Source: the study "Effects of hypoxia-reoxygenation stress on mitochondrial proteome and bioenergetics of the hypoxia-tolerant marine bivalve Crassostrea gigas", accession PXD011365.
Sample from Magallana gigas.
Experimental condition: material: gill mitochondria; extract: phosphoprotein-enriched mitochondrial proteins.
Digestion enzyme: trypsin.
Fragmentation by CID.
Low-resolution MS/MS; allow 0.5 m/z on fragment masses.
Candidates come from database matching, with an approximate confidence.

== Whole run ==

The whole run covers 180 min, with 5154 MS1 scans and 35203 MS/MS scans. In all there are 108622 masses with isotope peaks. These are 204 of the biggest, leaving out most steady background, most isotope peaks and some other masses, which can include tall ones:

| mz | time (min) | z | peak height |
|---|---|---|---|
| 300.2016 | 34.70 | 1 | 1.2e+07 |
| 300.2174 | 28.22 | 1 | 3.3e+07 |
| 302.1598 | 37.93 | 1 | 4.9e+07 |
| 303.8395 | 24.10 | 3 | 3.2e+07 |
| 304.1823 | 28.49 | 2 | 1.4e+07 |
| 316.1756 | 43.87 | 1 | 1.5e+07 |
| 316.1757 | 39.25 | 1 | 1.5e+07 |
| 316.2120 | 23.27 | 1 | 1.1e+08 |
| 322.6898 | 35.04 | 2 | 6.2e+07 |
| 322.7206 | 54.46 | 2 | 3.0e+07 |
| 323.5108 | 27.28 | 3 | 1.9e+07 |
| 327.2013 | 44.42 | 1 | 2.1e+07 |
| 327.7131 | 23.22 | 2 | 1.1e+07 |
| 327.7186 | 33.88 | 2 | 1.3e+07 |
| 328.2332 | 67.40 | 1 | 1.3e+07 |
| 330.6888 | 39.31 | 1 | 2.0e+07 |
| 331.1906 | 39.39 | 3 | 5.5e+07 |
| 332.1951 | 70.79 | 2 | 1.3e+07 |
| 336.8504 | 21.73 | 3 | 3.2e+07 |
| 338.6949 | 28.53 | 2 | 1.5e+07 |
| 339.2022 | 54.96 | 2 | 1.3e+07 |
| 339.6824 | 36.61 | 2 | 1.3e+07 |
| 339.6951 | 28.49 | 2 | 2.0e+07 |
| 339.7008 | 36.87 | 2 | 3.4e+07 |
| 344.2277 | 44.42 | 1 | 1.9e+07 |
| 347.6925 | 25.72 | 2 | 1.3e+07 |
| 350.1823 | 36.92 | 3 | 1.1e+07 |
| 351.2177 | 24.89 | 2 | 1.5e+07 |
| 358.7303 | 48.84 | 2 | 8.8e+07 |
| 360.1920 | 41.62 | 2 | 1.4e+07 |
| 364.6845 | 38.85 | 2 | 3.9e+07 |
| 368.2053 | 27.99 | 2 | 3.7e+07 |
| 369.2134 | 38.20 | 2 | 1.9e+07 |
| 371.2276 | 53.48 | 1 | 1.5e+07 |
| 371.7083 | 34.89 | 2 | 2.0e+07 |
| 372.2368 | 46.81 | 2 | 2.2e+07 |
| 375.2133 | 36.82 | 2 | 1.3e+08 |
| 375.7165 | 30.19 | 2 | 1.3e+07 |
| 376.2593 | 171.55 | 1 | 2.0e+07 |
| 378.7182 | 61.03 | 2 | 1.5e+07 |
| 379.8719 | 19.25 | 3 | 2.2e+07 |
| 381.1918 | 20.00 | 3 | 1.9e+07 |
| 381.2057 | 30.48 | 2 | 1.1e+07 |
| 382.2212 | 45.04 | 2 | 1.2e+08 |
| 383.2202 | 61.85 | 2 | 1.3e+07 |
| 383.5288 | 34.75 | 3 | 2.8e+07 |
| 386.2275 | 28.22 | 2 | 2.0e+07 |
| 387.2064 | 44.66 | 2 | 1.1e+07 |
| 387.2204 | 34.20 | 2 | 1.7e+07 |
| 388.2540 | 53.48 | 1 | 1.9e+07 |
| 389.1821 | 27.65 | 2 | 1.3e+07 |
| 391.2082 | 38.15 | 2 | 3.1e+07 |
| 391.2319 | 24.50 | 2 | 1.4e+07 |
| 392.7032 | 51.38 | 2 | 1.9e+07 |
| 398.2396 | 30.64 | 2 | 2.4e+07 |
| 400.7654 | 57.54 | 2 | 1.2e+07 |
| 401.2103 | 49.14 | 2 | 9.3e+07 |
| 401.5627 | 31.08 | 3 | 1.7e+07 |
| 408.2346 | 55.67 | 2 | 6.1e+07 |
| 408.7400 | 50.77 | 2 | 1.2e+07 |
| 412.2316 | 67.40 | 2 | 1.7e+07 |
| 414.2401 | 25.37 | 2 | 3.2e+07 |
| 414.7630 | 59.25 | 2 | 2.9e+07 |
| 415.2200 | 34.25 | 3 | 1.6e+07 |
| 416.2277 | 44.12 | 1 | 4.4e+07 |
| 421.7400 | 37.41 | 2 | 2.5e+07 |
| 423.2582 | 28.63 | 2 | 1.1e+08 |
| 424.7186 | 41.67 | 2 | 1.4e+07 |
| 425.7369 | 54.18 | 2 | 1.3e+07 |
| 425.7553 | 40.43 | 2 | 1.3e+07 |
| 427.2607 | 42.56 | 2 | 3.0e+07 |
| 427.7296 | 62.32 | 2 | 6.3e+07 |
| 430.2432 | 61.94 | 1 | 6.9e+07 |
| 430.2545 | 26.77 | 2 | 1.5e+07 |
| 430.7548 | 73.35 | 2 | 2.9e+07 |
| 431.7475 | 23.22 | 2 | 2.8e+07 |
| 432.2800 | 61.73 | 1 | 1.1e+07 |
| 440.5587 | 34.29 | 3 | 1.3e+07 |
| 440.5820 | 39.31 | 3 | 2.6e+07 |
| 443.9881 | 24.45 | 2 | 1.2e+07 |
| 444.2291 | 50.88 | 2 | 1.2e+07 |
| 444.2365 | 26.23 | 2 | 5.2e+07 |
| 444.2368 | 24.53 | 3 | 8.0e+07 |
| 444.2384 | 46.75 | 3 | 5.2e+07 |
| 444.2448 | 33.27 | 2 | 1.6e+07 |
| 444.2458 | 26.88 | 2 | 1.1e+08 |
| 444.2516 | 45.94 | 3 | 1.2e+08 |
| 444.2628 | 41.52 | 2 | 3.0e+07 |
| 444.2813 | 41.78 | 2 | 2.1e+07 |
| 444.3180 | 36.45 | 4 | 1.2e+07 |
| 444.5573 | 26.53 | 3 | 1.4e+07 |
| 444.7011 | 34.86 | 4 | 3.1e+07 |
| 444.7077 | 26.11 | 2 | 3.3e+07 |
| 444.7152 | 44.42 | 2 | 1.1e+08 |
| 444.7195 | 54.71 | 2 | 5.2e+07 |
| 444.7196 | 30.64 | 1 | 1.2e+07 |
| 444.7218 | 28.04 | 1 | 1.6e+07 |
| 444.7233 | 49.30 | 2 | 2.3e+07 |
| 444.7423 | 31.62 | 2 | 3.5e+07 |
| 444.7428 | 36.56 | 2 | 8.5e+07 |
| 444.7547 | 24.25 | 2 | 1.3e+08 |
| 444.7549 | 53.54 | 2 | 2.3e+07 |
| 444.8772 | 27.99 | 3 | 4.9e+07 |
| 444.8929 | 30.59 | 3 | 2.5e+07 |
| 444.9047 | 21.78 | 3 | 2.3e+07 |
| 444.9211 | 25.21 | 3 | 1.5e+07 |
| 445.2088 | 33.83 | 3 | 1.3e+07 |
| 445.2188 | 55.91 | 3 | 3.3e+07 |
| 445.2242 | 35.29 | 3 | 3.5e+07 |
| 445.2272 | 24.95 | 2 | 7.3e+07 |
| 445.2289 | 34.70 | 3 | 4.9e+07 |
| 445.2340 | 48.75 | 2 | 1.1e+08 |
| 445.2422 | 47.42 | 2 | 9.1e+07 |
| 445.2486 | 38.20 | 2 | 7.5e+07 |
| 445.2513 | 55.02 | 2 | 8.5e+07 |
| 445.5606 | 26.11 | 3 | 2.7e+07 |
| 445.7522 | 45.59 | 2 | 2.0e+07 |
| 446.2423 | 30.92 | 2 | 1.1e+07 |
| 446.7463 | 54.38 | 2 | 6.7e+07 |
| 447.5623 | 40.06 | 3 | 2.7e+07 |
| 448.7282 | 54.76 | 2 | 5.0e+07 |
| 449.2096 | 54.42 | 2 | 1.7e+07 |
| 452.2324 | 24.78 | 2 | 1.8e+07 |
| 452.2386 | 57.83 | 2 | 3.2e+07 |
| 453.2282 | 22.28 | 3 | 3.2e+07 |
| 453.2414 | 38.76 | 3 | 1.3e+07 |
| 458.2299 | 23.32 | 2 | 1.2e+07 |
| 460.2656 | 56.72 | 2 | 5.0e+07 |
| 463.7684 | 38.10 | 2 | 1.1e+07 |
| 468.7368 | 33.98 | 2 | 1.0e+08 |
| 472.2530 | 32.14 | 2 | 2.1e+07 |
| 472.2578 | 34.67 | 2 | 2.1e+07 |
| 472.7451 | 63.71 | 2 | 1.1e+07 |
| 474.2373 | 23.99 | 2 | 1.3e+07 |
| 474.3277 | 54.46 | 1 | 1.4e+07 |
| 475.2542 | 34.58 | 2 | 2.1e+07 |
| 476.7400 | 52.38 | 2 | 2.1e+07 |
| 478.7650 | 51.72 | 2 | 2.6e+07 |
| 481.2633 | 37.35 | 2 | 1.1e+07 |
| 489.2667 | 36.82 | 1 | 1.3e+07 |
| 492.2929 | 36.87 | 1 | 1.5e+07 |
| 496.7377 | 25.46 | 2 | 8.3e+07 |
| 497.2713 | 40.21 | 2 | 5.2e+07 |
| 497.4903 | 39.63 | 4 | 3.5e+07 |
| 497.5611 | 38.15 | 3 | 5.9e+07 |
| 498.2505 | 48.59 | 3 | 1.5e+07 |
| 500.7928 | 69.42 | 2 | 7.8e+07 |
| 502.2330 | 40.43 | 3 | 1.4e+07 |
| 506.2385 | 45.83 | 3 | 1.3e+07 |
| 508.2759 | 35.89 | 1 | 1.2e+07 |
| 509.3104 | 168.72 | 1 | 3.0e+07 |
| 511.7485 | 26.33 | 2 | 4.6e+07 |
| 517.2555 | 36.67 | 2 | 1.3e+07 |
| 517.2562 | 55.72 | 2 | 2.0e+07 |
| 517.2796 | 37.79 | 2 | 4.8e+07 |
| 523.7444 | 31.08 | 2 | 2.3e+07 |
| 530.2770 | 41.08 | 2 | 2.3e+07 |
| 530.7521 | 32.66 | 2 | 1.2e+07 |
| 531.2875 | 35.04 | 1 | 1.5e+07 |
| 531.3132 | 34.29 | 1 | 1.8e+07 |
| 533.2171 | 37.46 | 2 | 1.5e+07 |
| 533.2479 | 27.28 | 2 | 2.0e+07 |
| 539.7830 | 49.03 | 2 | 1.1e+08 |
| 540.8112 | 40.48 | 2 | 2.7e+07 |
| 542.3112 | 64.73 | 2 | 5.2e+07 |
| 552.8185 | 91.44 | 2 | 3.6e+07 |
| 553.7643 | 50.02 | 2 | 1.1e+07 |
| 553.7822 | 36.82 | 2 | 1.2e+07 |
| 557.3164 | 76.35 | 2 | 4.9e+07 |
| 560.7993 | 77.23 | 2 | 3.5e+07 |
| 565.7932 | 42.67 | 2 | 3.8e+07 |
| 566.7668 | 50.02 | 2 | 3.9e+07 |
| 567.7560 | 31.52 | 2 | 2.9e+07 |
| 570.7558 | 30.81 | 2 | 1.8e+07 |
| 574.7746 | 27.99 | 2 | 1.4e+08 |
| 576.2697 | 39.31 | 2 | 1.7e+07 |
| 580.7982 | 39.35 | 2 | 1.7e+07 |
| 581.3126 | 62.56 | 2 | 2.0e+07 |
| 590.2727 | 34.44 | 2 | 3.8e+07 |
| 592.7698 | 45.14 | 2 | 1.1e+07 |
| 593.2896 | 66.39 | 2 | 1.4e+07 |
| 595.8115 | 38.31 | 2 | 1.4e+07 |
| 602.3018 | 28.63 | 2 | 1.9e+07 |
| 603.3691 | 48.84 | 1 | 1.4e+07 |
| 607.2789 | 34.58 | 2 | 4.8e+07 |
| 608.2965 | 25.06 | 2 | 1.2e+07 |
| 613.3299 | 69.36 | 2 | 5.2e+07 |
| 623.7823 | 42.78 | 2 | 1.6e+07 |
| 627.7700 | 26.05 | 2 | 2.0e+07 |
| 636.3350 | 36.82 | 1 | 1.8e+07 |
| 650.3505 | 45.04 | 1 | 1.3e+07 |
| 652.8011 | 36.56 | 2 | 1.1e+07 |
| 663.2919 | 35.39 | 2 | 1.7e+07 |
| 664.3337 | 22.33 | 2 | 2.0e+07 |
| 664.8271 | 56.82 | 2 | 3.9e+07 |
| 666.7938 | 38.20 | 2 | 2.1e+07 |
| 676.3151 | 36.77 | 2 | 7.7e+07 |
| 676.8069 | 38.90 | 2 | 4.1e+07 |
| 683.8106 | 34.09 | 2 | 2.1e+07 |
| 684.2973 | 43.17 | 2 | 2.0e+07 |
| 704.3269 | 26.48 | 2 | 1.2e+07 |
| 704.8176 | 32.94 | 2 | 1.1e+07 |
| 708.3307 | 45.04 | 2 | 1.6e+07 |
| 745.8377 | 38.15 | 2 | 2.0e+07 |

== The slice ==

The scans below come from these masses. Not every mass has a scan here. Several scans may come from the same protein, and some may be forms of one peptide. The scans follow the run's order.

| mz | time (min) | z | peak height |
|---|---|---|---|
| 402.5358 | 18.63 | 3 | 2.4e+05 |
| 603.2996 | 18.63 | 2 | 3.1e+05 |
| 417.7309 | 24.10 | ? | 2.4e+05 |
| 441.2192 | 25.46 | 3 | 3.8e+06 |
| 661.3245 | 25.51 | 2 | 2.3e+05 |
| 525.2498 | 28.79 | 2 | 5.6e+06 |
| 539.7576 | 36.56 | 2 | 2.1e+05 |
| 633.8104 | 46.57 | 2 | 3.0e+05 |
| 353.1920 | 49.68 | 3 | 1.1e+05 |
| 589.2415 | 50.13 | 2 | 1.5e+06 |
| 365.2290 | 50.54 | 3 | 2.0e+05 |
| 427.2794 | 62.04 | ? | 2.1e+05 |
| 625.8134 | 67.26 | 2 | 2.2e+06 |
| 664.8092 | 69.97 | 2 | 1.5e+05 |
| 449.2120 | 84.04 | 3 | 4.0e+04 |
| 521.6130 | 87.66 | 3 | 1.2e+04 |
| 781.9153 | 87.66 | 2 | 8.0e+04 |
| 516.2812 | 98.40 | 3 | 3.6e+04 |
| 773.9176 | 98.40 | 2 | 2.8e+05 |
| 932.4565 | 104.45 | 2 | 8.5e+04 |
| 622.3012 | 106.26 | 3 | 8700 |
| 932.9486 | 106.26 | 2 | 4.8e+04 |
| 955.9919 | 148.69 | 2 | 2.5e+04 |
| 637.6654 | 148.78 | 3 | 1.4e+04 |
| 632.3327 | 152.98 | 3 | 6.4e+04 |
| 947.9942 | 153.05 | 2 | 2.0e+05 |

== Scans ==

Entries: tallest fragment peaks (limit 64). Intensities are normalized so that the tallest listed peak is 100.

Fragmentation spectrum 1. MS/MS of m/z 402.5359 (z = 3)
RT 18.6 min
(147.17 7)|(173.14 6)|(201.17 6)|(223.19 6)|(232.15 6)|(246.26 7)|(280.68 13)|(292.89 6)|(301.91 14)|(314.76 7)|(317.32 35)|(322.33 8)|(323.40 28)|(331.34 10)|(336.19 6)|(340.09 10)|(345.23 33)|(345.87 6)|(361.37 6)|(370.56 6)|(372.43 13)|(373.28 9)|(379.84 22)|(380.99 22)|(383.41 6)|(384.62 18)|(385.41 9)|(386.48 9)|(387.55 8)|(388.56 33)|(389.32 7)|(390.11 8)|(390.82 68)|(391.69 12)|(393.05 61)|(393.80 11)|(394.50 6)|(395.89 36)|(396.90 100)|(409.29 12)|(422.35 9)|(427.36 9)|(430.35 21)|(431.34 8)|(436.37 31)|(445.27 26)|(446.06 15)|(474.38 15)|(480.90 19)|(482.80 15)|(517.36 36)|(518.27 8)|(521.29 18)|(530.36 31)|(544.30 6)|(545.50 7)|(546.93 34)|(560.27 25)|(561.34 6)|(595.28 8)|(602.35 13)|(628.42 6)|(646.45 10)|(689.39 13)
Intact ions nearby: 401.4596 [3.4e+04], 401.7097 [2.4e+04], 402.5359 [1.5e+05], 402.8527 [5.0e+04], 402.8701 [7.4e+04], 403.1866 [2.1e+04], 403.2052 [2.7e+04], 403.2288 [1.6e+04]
Candidates:
* RC[+57.0215]AGDESIAVK	confident
Peak assignments: 147.17 = y1, 223.19 = b4²⁺, 246.26 = y2, 280.68 = b5²⁺, 317.32 = y3, 345.23 = b6²⁺, 379.84 = b7-H2O²⁺, 388.56 = b7²⁺, 396.90 = parent-H2O³⁺, 430.35 = y4, 431.34 = y4 13C, 436.37 = b8-H2O²⁺ or y9-H2O²⁺, 480.90 = b9²⁺, 517.36 = y5, 518.27 = y5 13C, 521.29 = b10-H2O²⁺, 530.36 = b10²⁺, 560.27 = b5, 561.34 = b5 13C, 628.42 = y6-H2O, 646.45 = y6, 689.39 = b6

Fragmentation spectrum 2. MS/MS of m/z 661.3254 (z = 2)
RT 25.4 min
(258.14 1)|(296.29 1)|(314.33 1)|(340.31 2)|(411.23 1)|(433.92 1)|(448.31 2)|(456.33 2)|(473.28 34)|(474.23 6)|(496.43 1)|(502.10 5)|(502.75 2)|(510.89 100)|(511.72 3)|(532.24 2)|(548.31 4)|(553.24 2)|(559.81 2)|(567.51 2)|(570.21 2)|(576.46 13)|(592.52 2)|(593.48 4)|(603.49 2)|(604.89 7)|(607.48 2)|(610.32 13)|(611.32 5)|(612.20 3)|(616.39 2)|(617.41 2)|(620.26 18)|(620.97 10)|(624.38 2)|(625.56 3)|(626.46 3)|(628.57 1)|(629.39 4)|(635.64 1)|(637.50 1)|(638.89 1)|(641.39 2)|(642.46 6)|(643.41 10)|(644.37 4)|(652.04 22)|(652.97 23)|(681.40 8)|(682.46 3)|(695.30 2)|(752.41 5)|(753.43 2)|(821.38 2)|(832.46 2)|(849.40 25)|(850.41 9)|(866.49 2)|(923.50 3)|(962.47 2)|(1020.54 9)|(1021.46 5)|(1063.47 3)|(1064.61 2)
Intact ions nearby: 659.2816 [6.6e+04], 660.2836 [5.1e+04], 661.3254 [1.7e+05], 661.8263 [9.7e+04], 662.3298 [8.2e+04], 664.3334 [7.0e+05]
Candidates:
* IGMPGNAAHPNSR	confident
Peak assignments: 473.28 = y4, 474.23 = y4 13C, 510.89 = y10²⁺, 553.24 = b6-NH3, 576.46 = y11²⁺, 604.89 = y12²⁺, 610.32 = y5, 611.32 = y5 13C, 624.38 = b7-NH3, 681.40 = y6, 682.46 = y6 13C, 752.41 = y7, 753.43 = y7 13C, 832.46 = b9-NH3, 849.40 = b9, 850.41 = b9 13C, 923.50 = y9, 1020.54 = y10, 1021.46 = y10 13C

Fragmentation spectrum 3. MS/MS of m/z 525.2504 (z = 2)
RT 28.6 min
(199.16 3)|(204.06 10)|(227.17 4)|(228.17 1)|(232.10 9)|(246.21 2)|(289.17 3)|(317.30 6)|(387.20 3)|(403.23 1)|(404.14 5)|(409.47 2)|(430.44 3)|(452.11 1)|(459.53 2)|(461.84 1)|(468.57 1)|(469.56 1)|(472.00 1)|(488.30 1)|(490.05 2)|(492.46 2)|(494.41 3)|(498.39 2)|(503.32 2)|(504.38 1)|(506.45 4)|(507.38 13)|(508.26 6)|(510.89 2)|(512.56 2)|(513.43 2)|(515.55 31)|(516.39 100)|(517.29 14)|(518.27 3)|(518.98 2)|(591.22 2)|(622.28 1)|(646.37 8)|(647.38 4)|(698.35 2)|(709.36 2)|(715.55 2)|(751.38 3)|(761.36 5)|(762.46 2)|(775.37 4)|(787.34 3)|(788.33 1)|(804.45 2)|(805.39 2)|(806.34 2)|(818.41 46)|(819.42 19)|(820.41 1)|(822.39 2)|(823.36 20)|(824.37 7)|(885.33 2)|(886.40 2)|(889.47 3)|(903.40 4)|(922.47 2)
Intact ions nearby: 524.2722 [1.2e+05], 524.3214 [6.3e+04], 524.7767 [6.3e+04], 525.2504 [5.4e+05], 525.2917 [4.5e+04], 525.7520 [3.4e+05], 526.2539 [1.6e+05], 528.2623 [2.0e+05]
Relative to scan 1, this peptide measures about 156.10 Da lighter. Recurring here: scan 1's y2, y3, y4 and y6. Moved by the same mass: that scan's b5 to 404.14 (b4 here).
Candidates:
* C[+57.0215]AGDESIAVK	confident
Peak assignments: 204.06 = a2, 232.10 = b2, 246.21 = y2, 289.17 = b3, 317.30 = y3, 404.14 = b4, 430.44 = y4, 516.39 = parent-H2O²⁺, 646.37 = y6, 647.38 = y6 13C, 761.36 = y7, 762.46 = y7 13C, 818.41 = y8, 819.42 = y8 13C, 885.33 = b9-H2O, 889.47 = y9, 903.40 = b9

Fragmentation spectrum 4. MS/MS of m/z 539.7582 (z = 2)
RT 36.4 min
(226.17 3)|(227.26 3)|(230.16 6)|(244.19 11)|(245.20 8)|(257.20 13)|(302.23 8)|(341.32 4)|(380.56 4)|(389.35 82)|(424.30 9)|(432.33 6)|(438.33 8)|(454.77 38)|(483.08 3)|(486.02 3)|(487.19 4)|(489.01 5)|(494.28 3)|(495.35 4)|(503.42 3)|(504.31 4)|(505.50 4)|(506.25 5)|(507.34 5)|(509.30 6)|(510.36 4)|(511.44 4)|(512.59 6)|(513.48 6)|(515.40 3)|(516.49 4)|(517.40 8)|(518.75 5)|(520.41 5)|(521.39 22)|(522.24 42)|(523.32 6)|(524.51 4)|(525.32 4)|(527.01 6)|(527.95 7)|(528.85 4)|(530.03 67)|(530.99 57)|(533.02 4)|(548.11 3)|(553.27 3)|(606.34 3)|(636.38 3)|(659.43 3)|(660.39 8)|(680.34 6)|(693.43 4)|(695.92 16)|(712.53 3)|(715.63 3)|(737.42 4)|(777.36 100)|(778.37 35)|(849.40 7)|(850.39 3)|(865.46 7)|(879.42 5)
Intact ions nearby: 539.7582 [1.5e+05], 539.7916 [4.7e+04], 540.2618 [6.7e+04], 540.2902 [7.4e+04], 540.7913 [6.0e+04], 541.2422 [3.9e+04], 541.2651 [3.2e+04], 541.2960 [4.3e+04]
Against scan 2, the neutral mass is about 243.13 Da lighter. The peaks in common include that scan's b9. Moved by the same mass: that scan's y4 to 230.16 (y2 here), y6 to 438.33 (y4 here), y7 to 509.30 (y5 here), y9 to 680.34 (y7 here), y10 to 777.36 (y8 here).
Candidates:
* IGMPGNAAHPN	confident
Peak assignments: 230.16 = y2, 302.23 = b3, 389.35 = y8²⁺, 438.33 = y4, 454.77 = y9²⁺, 509.30 = y5, 553.27 = b6-NH3, 606.34 = y6-NH3, 680.34 = y7, 712.53 = b8, 777.36 = y8, 778.37 = y8 13C, 849.40 = b9, 850.39 = b9 13C

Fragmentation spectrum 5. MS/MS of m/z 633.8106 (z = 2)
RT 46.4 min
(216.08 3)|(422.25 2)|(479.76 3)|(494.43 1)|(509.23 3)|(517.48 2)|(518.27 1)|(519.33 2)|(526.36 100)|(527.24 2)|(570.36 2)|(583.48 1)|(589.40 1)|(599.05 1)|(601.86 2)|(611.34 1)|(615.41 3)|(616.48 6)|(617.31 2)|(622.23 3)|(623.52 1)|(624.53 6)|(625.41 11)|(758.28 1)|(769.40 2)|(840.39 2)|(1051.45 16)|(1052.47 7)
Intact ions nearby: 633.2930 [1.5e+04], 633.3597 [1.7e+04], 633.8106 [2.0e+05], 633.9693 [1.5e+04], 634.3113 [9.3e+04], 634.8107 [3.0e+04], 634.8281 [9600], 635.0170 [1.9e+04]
Candidates:
* TNPNAM[+15.9949]LSFQK	confident
Peak assignments: 216.08 = b2, 509.23 = y4, 526.36 = y9²⁺, 622.23 = y5, 758.28 = b7, 1051.45 = y9, 1052.47 = y9 13C

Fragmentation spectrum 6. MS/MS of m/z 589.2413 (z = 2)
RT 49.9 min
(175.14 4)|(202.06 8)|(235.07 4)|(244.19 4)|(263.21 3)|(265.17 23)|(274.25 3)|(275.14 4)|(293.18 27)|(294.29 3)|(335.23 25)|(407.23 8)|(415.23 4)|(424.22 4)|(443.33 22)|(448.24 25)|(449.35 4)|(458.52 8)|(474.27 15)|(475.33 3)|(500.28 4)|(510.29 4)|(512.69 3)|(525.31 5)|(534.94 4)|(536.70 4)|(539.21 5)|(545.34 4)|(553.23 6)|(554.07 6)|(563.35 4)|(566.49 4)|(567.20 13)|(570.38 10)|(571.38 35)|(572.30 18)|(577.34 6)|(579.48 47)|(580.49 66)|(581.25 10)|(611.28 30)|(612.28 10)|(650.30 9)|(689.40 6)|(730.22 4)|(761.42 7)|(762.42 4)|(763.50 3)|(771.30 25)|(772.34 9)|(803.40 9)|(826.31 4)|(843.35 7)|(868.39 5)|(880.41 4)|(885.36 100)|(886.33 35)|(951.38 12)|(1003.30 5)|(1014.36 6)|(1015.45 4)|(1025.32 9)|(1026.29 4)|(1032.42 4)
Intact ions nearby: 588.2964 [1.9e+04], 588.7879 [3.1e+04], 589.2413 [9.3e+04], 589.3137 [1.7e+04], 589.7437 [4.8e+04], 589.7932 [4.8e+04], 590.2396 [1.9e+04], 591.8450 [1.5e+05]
Candidates:
* YENC[+57.0215]YLC[+57.0215]R	confident
Peak assignments: 175.14 = y1, 265.17 = a2, 275.14 = b2-H2O, 293.18 = b2, 335.23 = y2, 407.23 = b3, 443.33 = y6²⁺, 448.24 = y3, 449.35 = y3 13C, 539.21 = a4, 567.20 = b4, 580.49 = parent-H2O²⁺, 611.28 = y4, 612.28 = y4 13C, 730.22 = b5, 771.30 = y5, 772.34 = y5 13C, 826.31 = b6-NH3, 843.35 = b6, 868.39 = y6-NH3, 885.36 = y6, 886.33 = y6 13C, 1003.30 = b7, 1014.36 = y7, 1015.45 = y7 13C

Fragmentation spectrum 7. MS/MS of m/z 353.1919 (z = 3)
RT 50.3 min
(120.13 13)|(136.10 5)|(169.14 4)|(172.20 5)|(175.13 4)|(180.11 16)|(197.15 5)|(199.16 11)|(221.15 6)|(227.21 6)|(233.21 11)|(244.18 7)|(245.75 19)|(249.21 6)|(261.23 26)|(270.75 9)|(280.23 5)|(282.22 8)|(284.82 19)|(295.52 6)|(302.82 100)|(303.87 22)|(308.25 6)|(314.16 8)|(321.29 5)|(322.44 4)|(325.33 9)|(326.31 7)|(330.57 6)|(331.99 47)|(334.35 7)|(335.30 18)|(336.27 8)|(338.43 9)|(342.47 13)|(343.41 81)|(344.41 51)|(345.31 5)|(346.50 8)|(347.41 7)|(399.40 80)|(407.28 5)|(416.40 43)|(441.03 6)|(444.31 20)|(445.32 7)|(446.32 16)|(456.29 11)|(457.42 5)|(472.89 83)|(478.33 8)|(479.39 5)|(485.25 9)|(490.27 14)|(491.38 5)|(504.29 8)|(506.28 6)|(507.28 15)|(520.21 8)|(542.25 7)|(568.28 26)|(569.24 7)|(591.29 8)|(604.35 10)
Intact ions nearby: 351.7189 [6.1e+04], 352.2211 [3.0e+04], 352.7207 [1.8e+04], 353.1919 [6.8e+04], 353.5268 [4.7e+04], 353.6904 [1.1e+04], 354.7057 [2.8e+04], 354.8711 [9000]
Candidates:
* IM[+15.9949]IGHFPAR	confident
Peak assignments: 120.13 = imm F, 175.13 = y1, 233.21 = a2, 245.75 = y4²⁺, 261.23 = b2, 284.82 = b5²⁺, 314.16 = y5²⁺, 399.40 = y7²⁺, 472.89 = y8²⁺, 490.27 = y4, 491.38 = y4 13C, 568.28 = b5, 569.24 = b5 13C

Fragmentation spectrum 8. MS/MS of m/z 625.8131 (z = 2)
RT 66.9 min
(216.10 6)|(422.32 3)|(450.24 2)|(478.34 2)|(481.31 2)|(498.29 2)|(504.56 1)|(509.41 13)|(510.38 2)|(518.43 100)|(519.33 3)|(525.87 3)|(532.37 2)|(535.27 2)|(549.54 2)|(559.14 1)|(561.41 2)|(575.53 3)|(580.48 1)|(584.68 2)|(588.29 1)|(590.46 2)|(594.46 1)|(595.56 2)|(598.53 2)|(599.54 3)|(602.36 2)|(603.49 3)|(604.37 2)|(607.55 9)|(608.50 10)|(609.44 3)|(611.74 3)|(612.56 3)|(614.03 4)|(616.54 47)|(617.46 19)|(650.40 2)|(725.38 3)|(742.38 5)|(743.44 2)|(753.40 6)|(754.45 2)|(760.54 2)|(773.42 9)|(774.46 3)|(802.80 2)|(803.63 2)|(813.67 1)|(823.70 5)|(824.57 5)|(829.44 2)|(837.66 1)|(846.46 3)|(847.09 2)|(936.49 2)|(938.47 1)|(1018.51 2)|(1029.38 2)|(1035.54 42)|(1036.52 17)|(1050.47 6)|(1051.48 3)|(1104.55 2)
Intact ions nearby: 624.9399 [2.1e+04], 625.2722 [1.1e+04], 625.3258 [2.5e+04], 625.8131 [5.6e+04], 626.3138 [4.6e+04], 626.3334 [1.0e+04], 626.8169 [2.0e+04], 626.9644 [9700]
Against scan 5, the neutral mass is about 16.00 Da lighter. Recurring here: scan 5's b2. Moved by the same mass, divided by the ion's charge: that scan's b7 to 742.38, y9 to 1035.54, y9²⁺ to 518.43.
Candidates:
* TNPNAMLSFQK	confident
Peak assignments: 216.10 = b2, 422.32 = y3, 481.31 = b5-NH3, 498.29 = b5, 509.41 = y4 or y9-H2O²⁺, 518.43 = y9²⁺, 616.54 = parent-H2O²⁺, 725.38 = b7-NH3, 742.38 = b7, 743.44 = b7 13C, 753.40 = y6, 754.45 = y6 13C, 824.57 = y7, 829.44 = b8, 1035.54 = y9, 1036.52 = y9 13C, 1104.55 = b10

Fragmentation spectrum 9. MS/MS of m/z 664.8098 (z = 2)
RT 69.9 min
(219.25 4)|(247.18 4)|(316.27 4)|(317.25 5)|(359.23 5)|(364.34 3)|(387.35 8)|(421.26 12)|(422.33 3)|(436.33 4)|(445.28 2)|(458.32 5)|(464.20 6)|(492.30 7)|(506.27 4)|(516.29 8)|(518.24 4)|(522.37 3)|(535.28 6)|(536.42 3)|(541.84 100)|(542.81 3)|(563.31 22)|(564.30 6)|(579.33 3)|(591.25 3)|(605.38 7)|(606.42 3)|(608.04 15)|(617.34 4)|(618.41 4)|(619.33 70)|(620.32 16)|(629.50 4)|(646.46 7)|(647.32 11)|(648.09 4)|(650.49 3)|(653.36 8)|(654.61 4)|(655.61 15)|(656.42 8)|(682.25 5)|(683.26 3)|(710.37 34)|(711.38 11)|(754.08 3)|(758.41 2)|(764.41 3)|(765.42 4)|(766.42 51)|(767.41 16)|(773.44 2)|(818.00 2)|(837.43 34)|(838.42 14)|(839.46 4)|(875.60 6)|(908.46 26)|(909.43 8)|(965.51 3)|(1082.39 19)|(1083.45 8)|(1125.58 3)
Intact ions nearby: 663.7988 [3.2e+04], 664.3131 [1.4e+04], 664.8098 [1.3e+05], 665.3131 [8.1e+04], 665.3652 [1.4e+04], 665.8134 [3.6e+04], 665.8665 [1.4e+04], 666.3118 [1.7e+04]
Candidates:
* FVC[+71.0371]AAFPSAC[+57.0215]GK	fairly confident
Peak assignments: 219.25 = a2, 247.18 = b2, 364.34 = y3, 421.26 = b3, 422.33 = b3 13C, 464.20 = a4, 492.30 = b4, 522.37 = y5, 535.28 = a5, 541.84 = y10²⁺, 563.31 = b5, 564.30 = b5 13C, 619.33 = y6, 620.32 = y6 13C, 655.61 = parent-H2O²⁺, 710.37 = b6, 711.38 = b6 13C, 766.42 = y7, 767.41 = y7 13C, 837.43 = y8, 838.42 = y8 13C, 908.46 = y9, 909.43 = y9 13C, 965.51 = b9, 1082.39 = y10, 1083.45 = y10 13C, 1125.58 = b10

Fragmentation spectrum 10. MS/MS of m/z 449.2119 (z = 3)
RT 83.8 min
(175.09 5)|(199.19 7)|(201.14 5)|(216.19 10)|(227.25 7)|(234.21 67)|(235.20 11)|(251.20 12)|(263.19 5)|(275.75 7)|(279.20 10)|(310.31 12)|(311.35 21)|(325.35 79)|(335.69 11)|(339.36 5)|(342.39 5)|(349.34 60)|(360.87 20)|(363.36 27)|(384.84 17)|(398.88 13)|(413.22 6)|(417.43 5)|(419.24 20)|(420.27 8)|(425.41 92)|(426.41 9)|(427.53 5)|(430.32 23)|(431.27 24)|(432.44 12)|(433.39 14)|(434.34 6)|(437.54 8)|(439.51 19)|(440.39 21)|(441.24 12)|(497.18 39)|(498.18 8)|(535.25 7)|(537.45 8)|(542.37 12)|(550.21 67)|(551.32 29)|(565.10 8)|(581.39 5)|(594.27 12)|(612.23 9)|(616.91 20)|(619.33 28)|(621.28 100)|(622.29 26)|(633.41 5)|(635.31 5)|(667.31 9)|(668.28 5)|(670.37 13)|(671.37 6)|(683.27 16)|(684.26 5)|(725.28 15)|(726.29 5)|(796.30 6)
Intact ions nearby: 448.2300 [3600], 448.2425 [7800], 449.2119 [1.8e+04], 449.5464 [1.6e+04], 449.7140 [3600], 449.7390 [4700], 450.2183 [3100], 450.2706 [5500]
Candidates:
* IMHDPMAMRPF	confident
Peak assignments: 263.19 = y2, 275.75 = y4²⁺, 311.35 = y5²⁺, 363.36 = b6²⁺, 398.88 = b7²⁺, 419.24 = y3, 420.27 = y3 13C, 425.41 = y7²⁺, 497.18 = b4, 498.18 = b4 13C, 542.37 = b9²⁺ or y9-H2O²⁺, 550.21 = y4, 594.27 = b5, 616.91 = y10²⁺, 621.28 = y5, 622.29 = y5 13C, 725.28 = b6, 726.29 = b6 13C, 796.30 = b7

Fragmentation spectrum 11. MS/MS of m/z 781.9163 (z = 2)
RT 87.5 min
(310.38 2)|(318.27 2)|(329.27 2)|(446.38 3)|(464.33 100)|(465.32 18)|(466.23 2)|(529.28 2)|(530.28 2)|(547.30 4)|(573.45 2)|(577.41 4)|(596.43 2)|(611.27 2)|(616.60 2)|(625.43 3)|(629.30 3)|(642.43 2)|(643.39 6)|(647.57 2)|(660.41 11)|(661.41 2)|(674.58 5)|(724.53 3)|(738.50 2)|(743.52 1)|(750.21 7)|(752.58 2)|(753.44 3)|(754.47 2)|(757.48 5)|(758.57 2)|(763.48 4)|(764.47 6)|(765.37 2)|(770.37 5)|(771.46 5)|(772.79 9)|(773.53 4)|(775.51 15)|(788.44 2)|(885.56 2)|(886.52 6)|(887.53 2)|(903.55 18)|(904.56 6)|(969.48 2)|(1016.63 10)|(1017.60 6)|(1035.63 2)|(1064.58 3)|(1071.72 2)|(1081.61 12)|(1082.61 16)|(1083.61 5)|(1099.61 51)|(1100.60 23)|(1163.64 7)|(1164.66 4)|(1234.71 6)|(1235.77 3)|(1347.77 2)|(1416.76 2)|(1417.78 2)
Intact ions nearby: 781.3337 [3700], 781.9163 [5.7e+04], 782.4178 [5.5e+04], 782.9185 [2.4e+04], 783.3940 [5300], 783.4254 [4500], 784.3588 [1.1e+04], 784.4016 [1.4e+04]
Candidates:
* TNLAM[+15.9949]IQPTIPGYK	confident
Peak assignments: 329.27 = b3, 446.38 = y4-H2O, 464.33 = y4, 465.32 = y4 13C, 529.28 = b5-H2O, 547.30 = b5, 577.41 = y5, 642.43 = b6-H2O, 643.39 = b6-NH3, 660.41 = b6, 674.58 = y12²⁺, 757.48 = y7-H2O, 758.57 = y7-H2O 13C, 770.37 = b7-H2O, 772.79 = parent-H2O²⁺, 775.51 = y7, 788.44 = b7, 886.52 = y8-NH3, 887.53 = y8-NH3 13C, 903.55 = y8, 904.56 = y8 13C, 969.48 = b9-NH3, 1016.63 = y9, 1017.60 = y9 13C, 1081.61 = b10-H2O, 1082.61 = b10-NH3, 1083.61 = b10-NH3 13C, 1099.61 = b10, 1100.60 = b10 13C, 1163.64 = y10, 1164.66 = y10 13C, 1234.71 = y11, 1416.76 = b13

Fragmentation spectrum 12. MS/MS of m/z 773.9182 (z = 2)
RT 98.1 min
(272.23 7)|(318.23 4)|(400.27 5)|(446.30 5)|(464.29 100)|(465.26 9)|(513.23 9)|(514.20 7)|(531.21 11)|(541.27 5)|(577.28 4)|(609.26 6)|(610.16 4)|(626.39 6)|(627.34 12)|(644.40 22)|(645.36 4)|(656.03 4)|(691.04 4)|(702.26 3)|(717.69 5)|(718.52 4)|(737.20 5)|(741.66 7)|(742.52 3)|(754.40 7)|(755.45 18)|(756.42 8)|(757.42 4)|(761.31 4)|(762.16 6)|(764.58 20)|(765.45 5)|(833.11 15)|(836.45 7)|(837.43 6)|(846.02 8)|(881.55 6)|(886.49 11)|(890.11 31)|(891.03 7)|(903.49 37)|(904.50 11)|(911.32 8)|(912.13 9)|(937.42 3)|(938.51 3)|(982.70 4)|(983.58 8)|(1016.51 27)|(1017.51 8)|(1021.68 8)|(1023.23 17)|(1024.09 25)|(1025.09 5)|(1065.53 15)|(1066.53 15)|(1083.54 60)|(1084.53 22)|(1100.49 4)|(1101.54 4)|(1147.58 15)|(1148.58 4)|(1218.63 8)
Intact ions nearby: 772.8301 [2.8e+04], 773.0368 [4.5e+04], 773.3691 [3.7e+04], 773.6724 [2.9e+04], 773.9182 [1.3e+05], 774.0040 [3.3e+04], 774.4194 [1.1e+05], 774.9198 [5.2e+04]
Compared with scan 11, this peptide measures about 16.00 Da lighter. The peaks in common include that scan's y4, y5, y8 and y9. Moved by the same mass: that scan's b5 to 531.21, b6 to 644.40, b10 to 1083.54, y10 to 1147.58, y11 to 1218.63.
Candidates:
* TNLAMIQPTIPGYK	fairly confident
Peak assignments: 400.27 = b4, 446.30 = y4-H2O, 464.29 = y4, 465.26 = y4 13C, 513.23 = b5-H2O, 531.21 = b5, 577.28 = y5, 626.39 = b6-H2O, 627.34 = b6-NH3, 644.40 = b6, 645.36 = b6 13C, 754.40 = b7-H2O, 886.49 = y8-NH3, 903.49 = y8, 904.50 = y8 13C, 1016.51 = y9, 1017.51 = y9 13C, 1065.53 = b10-H2O, 1066.53 = b10-NH3, 1083.54 = b10, 1084.53 = b10 13C, 1147.58 = y10, 1148.58 = y10 13C, 1218.63 = y11

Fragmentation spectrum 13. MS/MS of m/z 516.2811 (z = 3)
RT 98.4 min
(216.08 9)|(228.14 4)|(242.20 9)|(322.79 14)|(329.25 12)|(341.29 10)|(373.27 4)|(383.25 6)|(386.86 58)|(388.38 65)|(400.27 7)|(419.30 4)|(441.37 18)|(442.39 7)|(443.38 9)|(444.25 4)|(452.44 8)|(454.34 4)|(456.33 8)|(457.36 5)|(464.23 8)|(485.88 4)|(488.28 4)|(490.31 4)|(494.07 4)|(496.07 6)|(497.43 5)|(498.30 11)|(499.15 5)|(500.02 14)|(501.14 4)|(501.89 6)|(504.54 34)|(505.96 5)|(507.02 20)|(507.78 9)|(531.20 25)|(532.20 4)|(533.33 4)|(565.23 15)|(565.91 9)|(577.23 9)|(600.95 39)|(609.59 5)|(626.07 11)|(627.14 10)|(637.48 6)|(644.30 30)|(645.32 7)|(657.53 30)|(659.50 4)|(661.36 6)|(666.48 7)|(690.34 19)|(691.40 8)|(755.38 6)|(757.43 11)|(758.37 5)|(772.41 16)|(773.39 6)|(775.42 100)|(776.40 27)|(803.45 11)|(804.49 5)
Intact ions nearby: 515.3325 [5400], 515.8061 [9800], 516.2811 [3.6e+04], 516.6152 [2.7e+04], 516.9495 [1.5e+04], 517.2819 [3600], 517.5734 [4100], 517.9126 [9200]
The same neutral mass as scan 12, in a different charge state and at about the same time. Shared peaks include scan 12's b4, b5, b6, y4 and y5.
Candidates:
* TNLAMIQPTIPGYK	confident
Peak assignments: 216.08 = b2, 329.25 = b3, 386.86 = b7²⁺, 388.38 = y7²⁺, 400.27 = b4, 443.38 = y8-H2O²⁺, 452.44 = y8²⁺, 464.23 = y4, 485.88 = b9²⁺, 531.20 = b5, 532.20 = b5 13C, 577.23 = y5, 600.95 = y11-H2O²⁺, 644.30 = b6, 645.32 = b6 13C, 657.53 = y12-H2O²⁺, 661.36 = y6-NH3, 666.48 = y12²⁺, 755.38 = b7-NH3, 757.43 = y7-H2O, 772.41 = b7, 773.39 = b7 13C, 775.42 = y7, 776.40 = y7 13C

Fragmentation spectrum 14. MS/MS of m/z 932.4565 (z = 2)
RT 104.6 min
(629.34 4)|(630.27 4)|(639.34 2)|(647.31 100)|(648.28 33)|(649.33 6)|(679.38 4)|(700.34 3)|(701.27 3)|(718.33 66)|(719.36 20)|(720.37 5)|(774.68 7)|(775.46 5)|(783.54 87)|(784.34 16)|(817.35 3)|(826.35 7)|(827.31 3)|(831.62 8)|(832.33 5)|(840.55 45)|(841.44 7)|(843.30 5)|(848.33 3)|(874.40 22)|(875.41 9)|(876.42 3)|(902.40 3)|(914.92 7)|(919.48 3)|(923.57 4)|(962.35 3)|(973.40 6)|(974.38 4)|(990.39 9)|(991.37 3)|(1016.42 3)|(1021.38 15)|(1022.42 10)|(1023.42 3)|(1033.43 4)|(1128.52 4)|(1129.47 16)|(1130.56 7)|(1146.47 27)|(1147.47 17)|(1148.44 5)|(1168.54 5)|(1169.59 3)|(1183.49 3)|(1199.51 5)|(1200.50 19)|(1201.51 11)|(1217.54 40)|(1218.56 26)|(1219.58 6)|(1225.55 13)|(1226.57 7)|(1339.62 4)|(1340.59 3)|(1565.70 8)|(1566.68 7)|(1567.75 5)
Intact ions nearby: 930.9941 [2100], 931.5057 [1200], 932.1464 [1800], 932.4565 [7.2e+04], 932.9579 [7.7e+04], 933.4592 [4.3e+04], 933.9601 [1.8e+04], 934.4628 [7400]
Candidates:
* AINPENGFFGVAPGTNMK	confident
Peak assignments: 629.34 = y6-H2O, 639.34 = b6, 647.31 = y6, 648.28 = y6 13C, 679.38 = b7-NH3, 700.34 = y7-H2O, 701.27 = y7-NH3, 718.33 = y7, 719.36 = y7 13C, 783.54 = y15²⁺, 817.35 = y8, 826.35 = b8-NH3, 827.31 = b8-NH3 13C, 840.55 = y16²⁺, 843.30 = b8, 874.40 = y9, 875.41 = y9 13C, 973.40 = b9-NH3, 974.38 = b9-NH3 13C, 990.39 = b9, 991.37 = b9 13C, 1021.38 = y10, 1022.42 = y10 13C, 1128.52 = b11-H2O, 1129.47 = b11-NH3, 1130.56 = b11-NH3 13C, 1146.47 = b11, 1147.47 = b11 13C, 1168.54 = y11, 1169.59 = y11 13C, 1199.51 = b12-H2O, 1200.50 = b12-NH3, 1201.51 = b12-NH3 13C, 1217.54 = b12, 1218.56 = b12 13C, 1225.55 = y12, 1226.57 = y12 13C, 1339.62 = y13, 1340.59 = y13 13C, 1565.70 = y15, 1566.68 = y15 13C

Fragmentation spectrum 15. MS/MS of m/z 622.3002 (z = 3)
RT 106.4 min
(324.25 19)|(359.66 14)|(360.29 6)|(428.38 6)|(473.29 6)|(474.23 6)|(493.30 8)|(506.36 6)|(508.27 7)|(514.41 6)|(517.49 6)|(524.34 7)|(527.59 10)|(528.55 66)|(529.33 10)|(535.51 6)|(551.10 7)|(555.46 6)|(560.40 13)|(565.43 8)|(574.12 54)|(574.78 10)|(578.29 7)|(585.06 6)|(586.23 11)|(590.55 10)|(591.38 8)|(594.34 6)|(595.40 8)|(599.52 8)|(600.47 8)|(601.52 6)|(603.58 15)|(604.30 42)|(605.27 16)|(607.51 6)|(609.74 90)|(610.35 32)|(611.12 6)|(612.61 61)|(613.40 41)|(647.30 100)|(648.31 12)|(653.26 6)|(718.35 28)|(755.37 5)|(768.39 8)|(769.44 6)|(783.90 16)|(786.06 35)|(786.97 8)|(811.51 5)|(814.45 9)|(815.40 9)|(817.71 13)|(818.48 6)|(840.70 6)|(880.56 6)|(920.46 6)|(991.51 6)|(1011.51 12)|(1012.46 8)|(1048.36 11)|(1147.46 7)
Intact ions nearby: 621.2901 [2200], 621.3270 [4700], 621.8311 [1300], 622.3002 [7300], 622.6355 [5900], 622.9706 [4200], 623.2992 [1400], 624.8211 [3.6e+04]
Relative to scan 14, this peptide measures about 0.98 Da heavier. The peaks in common include scan 14's y6, y7 and y15²⁺.
Candidates:
* AINPEN[+0.9840]GFFGVAPGTNMK	fairly confident
Peak assignments: 324.25 = y6²⁺, 359.66 = y7²⁺, 493.30 = y4, 508.27 = b5-NH3, 574.12 = b11²⁺, 585.06 = y11²⁺, 604.30 = y12-H2O²⁺, 609.74 = b12²⁺, 647.30 = y6, 648.31 = y6 13C, 718.35 = y7, 783.90 = y15²⁺, 991.51 = b9, 1048.36 = b10, 1147.46 = b11

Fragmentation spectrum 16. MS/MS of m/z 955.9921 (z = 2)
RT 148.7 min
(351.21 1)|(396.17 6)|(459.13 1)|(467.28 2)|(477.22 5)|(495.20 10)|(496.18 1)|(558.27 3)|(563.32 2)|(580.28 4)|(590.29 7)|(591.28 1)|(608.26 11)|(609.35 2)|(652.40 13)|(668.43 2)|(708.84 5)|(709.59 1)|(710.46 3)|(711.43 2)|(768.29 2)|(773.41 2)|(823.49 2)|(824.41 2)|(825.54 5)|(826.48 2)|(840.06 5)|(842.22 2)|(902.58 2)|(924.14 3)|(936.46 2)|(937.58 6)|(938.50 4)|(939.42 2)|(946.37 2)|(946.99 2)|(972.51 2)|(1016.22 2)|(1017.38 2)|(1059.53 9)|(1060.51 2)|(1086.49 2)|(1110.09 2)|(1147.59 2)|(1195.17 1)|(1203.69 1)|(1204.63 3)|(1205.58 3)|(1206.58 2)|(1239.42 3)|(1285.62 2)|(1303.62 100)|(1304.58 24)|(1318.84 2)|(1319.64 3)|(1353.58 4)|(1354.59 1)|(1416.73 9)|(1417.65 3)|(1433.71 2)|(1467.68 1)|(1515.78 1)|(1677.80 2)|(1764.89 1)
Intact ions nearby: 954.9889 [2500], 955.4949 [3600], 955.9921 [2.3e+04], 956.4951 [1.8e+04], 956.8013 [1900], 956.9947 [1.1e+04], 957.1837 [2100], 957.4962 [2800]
Candidates:
* TMYVIPFSM[+15.9949]GPIGGPLSK	confident
Peak assignments: 396.17 = b3, 467.28 = a4, 477.22 = b4-H2O, 495.20 = b4, 496.18 = b4 13C, 558.27 = y6, 580.28 = a5, 590.29 = b5-H2O, 591.28 = b5-H2O 13C, 608.26 = b5, 609.35 = b5 13C, 652.40 = y13²⁺, 708.84 = y14²⁺, 768.29 = y8, 824.41 = a7, 825.54 = y9, 826.48 = y9 13C, 840.06 = y16²⁺, 1059.53 = y11, 1060.51 = y11 13C, 1086.49 = b9, 1285.62 = y13-H2O, 1303.62 = y13, 1304.58 = y13 13C, 1353.58 = b12, 1354.59 = b12 13C, 1416.73 = y14, 1417.65 = y14 13C, 1467.68 = b14, 1677.80 = b16, 1764.89 = b17

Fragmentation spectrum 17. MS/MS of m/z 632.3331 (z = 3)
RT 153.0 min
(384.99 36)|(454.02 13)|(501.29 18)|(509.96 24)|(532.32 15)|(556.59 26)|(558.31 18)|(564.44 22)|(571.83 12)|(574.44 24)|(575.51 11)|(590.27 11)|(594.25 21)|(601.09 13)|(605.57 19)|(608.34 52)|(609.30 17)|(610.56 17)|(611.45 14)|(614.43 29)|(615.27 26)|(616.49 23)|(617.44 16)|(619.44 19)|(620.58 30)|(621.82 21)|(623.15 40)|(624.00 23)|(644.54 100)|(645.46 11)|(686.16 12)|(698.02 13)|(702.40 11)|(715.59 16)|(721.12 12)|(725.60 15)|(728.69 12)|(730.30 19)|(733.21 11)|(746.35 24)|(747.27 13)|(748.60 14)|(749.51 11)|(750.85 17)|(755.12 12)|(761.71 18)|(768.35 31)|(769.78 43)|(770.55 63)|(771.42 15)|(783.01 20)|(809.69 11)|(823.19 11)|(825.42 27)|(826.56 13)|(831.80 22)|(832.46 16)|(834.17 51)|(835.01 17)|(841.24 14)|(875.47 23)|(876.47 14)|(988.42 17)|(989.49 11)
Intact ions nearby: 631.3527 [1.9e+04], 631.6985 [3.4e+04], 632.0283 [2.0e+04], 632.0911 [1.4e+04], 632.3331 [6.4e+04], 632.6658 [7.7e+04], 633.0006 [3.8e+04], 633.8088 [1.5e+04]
Relative to scan 16, the neutral mass is about 15.99 Da lighter. The peaks in common include scan 16's b5, y6, y8 and y9. Shifted by that mass, divided by the ion's charge: that scan's y13²⁺ to 644.54.
Candidates:
* TMYVIPFSMGPIGGPLSK	fairly confident
Peak assignments: 384.99 = y8²⁺, 501.29 = y5, 558.31 = y6, 564.44 = b10²⁺, 590.27 = b5-H2O, 608.34 = b5, 609.30 = b5 13C, 644.54 = y13²⁺, 698.02 = b13²⁺, 768.35 = y8, 825.42 = y9, 826.56 = y9 13C

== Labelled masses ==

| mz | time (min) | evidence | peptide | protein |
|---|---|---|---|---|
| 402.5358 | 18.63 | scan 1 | RC[+57.0215]AGDESIAVK | phosphoenolpyruvate carboxykinase (GTP) (K1QEA6) |
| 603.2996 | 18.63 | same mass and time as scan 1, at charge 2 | RC[+57.0215]AGDESIAVK | phosphoenolpyruvate carboxykinase (GTP) (K1QEA6) |
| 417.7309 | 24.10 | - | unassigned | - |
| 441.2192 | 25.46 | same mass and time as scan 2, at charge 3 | IGMPGNAAHPNSR | phosphoenolpyruvate carboxykinase (GTP) (K1QEA6) |
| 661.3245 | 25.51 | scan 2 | IGMPGNAAHPNSR | phosphoenolpyruvate carboxykinase (GTP) (K1QEA6) |
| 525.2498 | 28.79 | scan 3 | C[+57.0215]AGDESIAVK | phosphoenolpyruvate carboxykinase (GTP) (K1QEA6) |
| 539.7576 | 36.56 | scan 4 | IGMPGNAAHPN | phosphoenolpyruvate carboxykinase (GTP) (K1QEA6) |
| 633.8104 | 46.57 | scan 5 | TNPNAM[+15.9949]LSFQK | phosphoenolpyruvate carboxykinase (GTP) (K1QEA6) |
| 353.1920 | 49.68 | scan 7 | IM[+15.9949]IGHFPAR | phosphoenolpyruvate carboxykinase (GTP) (K1QEA6) |
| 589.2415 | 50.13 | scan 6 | YENC[+57.0215]YLC[+57.0215]R | phosphoenolpyruvate carboxykinase (GTP) (K1QEA6) |
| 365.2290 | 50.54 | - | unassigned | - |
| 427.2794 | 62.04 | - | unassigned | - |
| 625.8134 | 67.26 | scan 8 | TNPNAMLSFQK | phosphoenolpyruvate carboxykinase (GTP) (K1QEA6) |
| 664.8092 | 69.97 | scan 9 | FVC[+71.0371]AAFPSAC[+57.0215]GK | phosphoenolpyruvate carboxykinase (GTP) (K1QEA6) |
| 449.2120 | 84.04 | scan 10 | IMHDPMAMRPF | phosphoenolpyruvate carboxykinase (GTP) (K1QEA6) |
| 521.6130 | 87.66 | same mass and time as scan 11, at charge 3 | TNLAM[+15.9949]IQPTIPGYK | phosphoenolpyruvate carboxykinase (GTP) (K1QEA6) |
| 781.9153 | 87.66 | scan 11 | TNLAM[+15.9949]IQPTIPGYK | phosphoenolpyruvate carboxykinase (GTP) (K1QEA6) |
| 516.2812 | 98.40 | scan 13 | TNLAMIQPTIPGYK | phosphoenolpyruvate carboxykinase (GTP) (K1QEA6) |
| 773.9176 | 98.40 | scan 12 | TNLAMIQPTIPGYK | phosphoenolpyruvate carboxykinase (GTP) (K1QEA6) |
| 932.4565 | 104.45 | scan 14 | AINPENGFFGVAPGTNMK | phosphoenolpyruvate carboxykinase (GTP) (K1QEA6) |
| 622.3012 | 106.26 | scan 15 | AINPEN[+0.9840]GFFGVAPGTNMK | phosphoenolpyruvate carboxykinase (GTP) (K1QEA6) |
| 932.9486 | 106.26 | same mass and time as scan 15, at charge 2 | AINPEN[+0.9840]GFFGVAPGTNMK | phosphoenolpyruvate carboxykinase (GTP) (K1QEA6) |
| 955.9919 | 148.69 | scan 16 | TMYVIPFSM[+15.9949]GPIGGPLSK | phosphoenolpyruvate carboxykinase (GTP) (K1QEA6) |
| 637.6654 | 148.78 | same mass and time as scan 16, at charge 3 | TMYVIPFSM[+15.9949]GPIGGPLSK | phosphoenolpyruvate carboxykinase (GTP) (K1QEA6) |
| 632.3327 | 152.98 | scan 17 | TMYVIPFSMGPIGGPLSK | phosphoenolpyruvate carboxykinase (GTP) (K1QEA6) |
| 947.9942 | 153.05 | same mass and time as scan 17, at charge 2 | TMYVIPFSMGPIGGPLSK | phosphoenolpyruvate carboxykinase (GTP) (K1QEA6) |

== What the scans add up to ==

- Scans 1, 2, 3, 4, 5, 6, 7, 8, 9, 10, 11, 12, 13, 14, 15, 16 and 17: 12 peptides of phosphoenolpyruvate carboxykinase (GTP) (CGI_10014916, K1QEA6, Magallana gigas). These scans cover residues 81-88, 148-165, 227-235, 290-315, 336-364, 404-416, 486-496 and 553-563 of its 634 residues.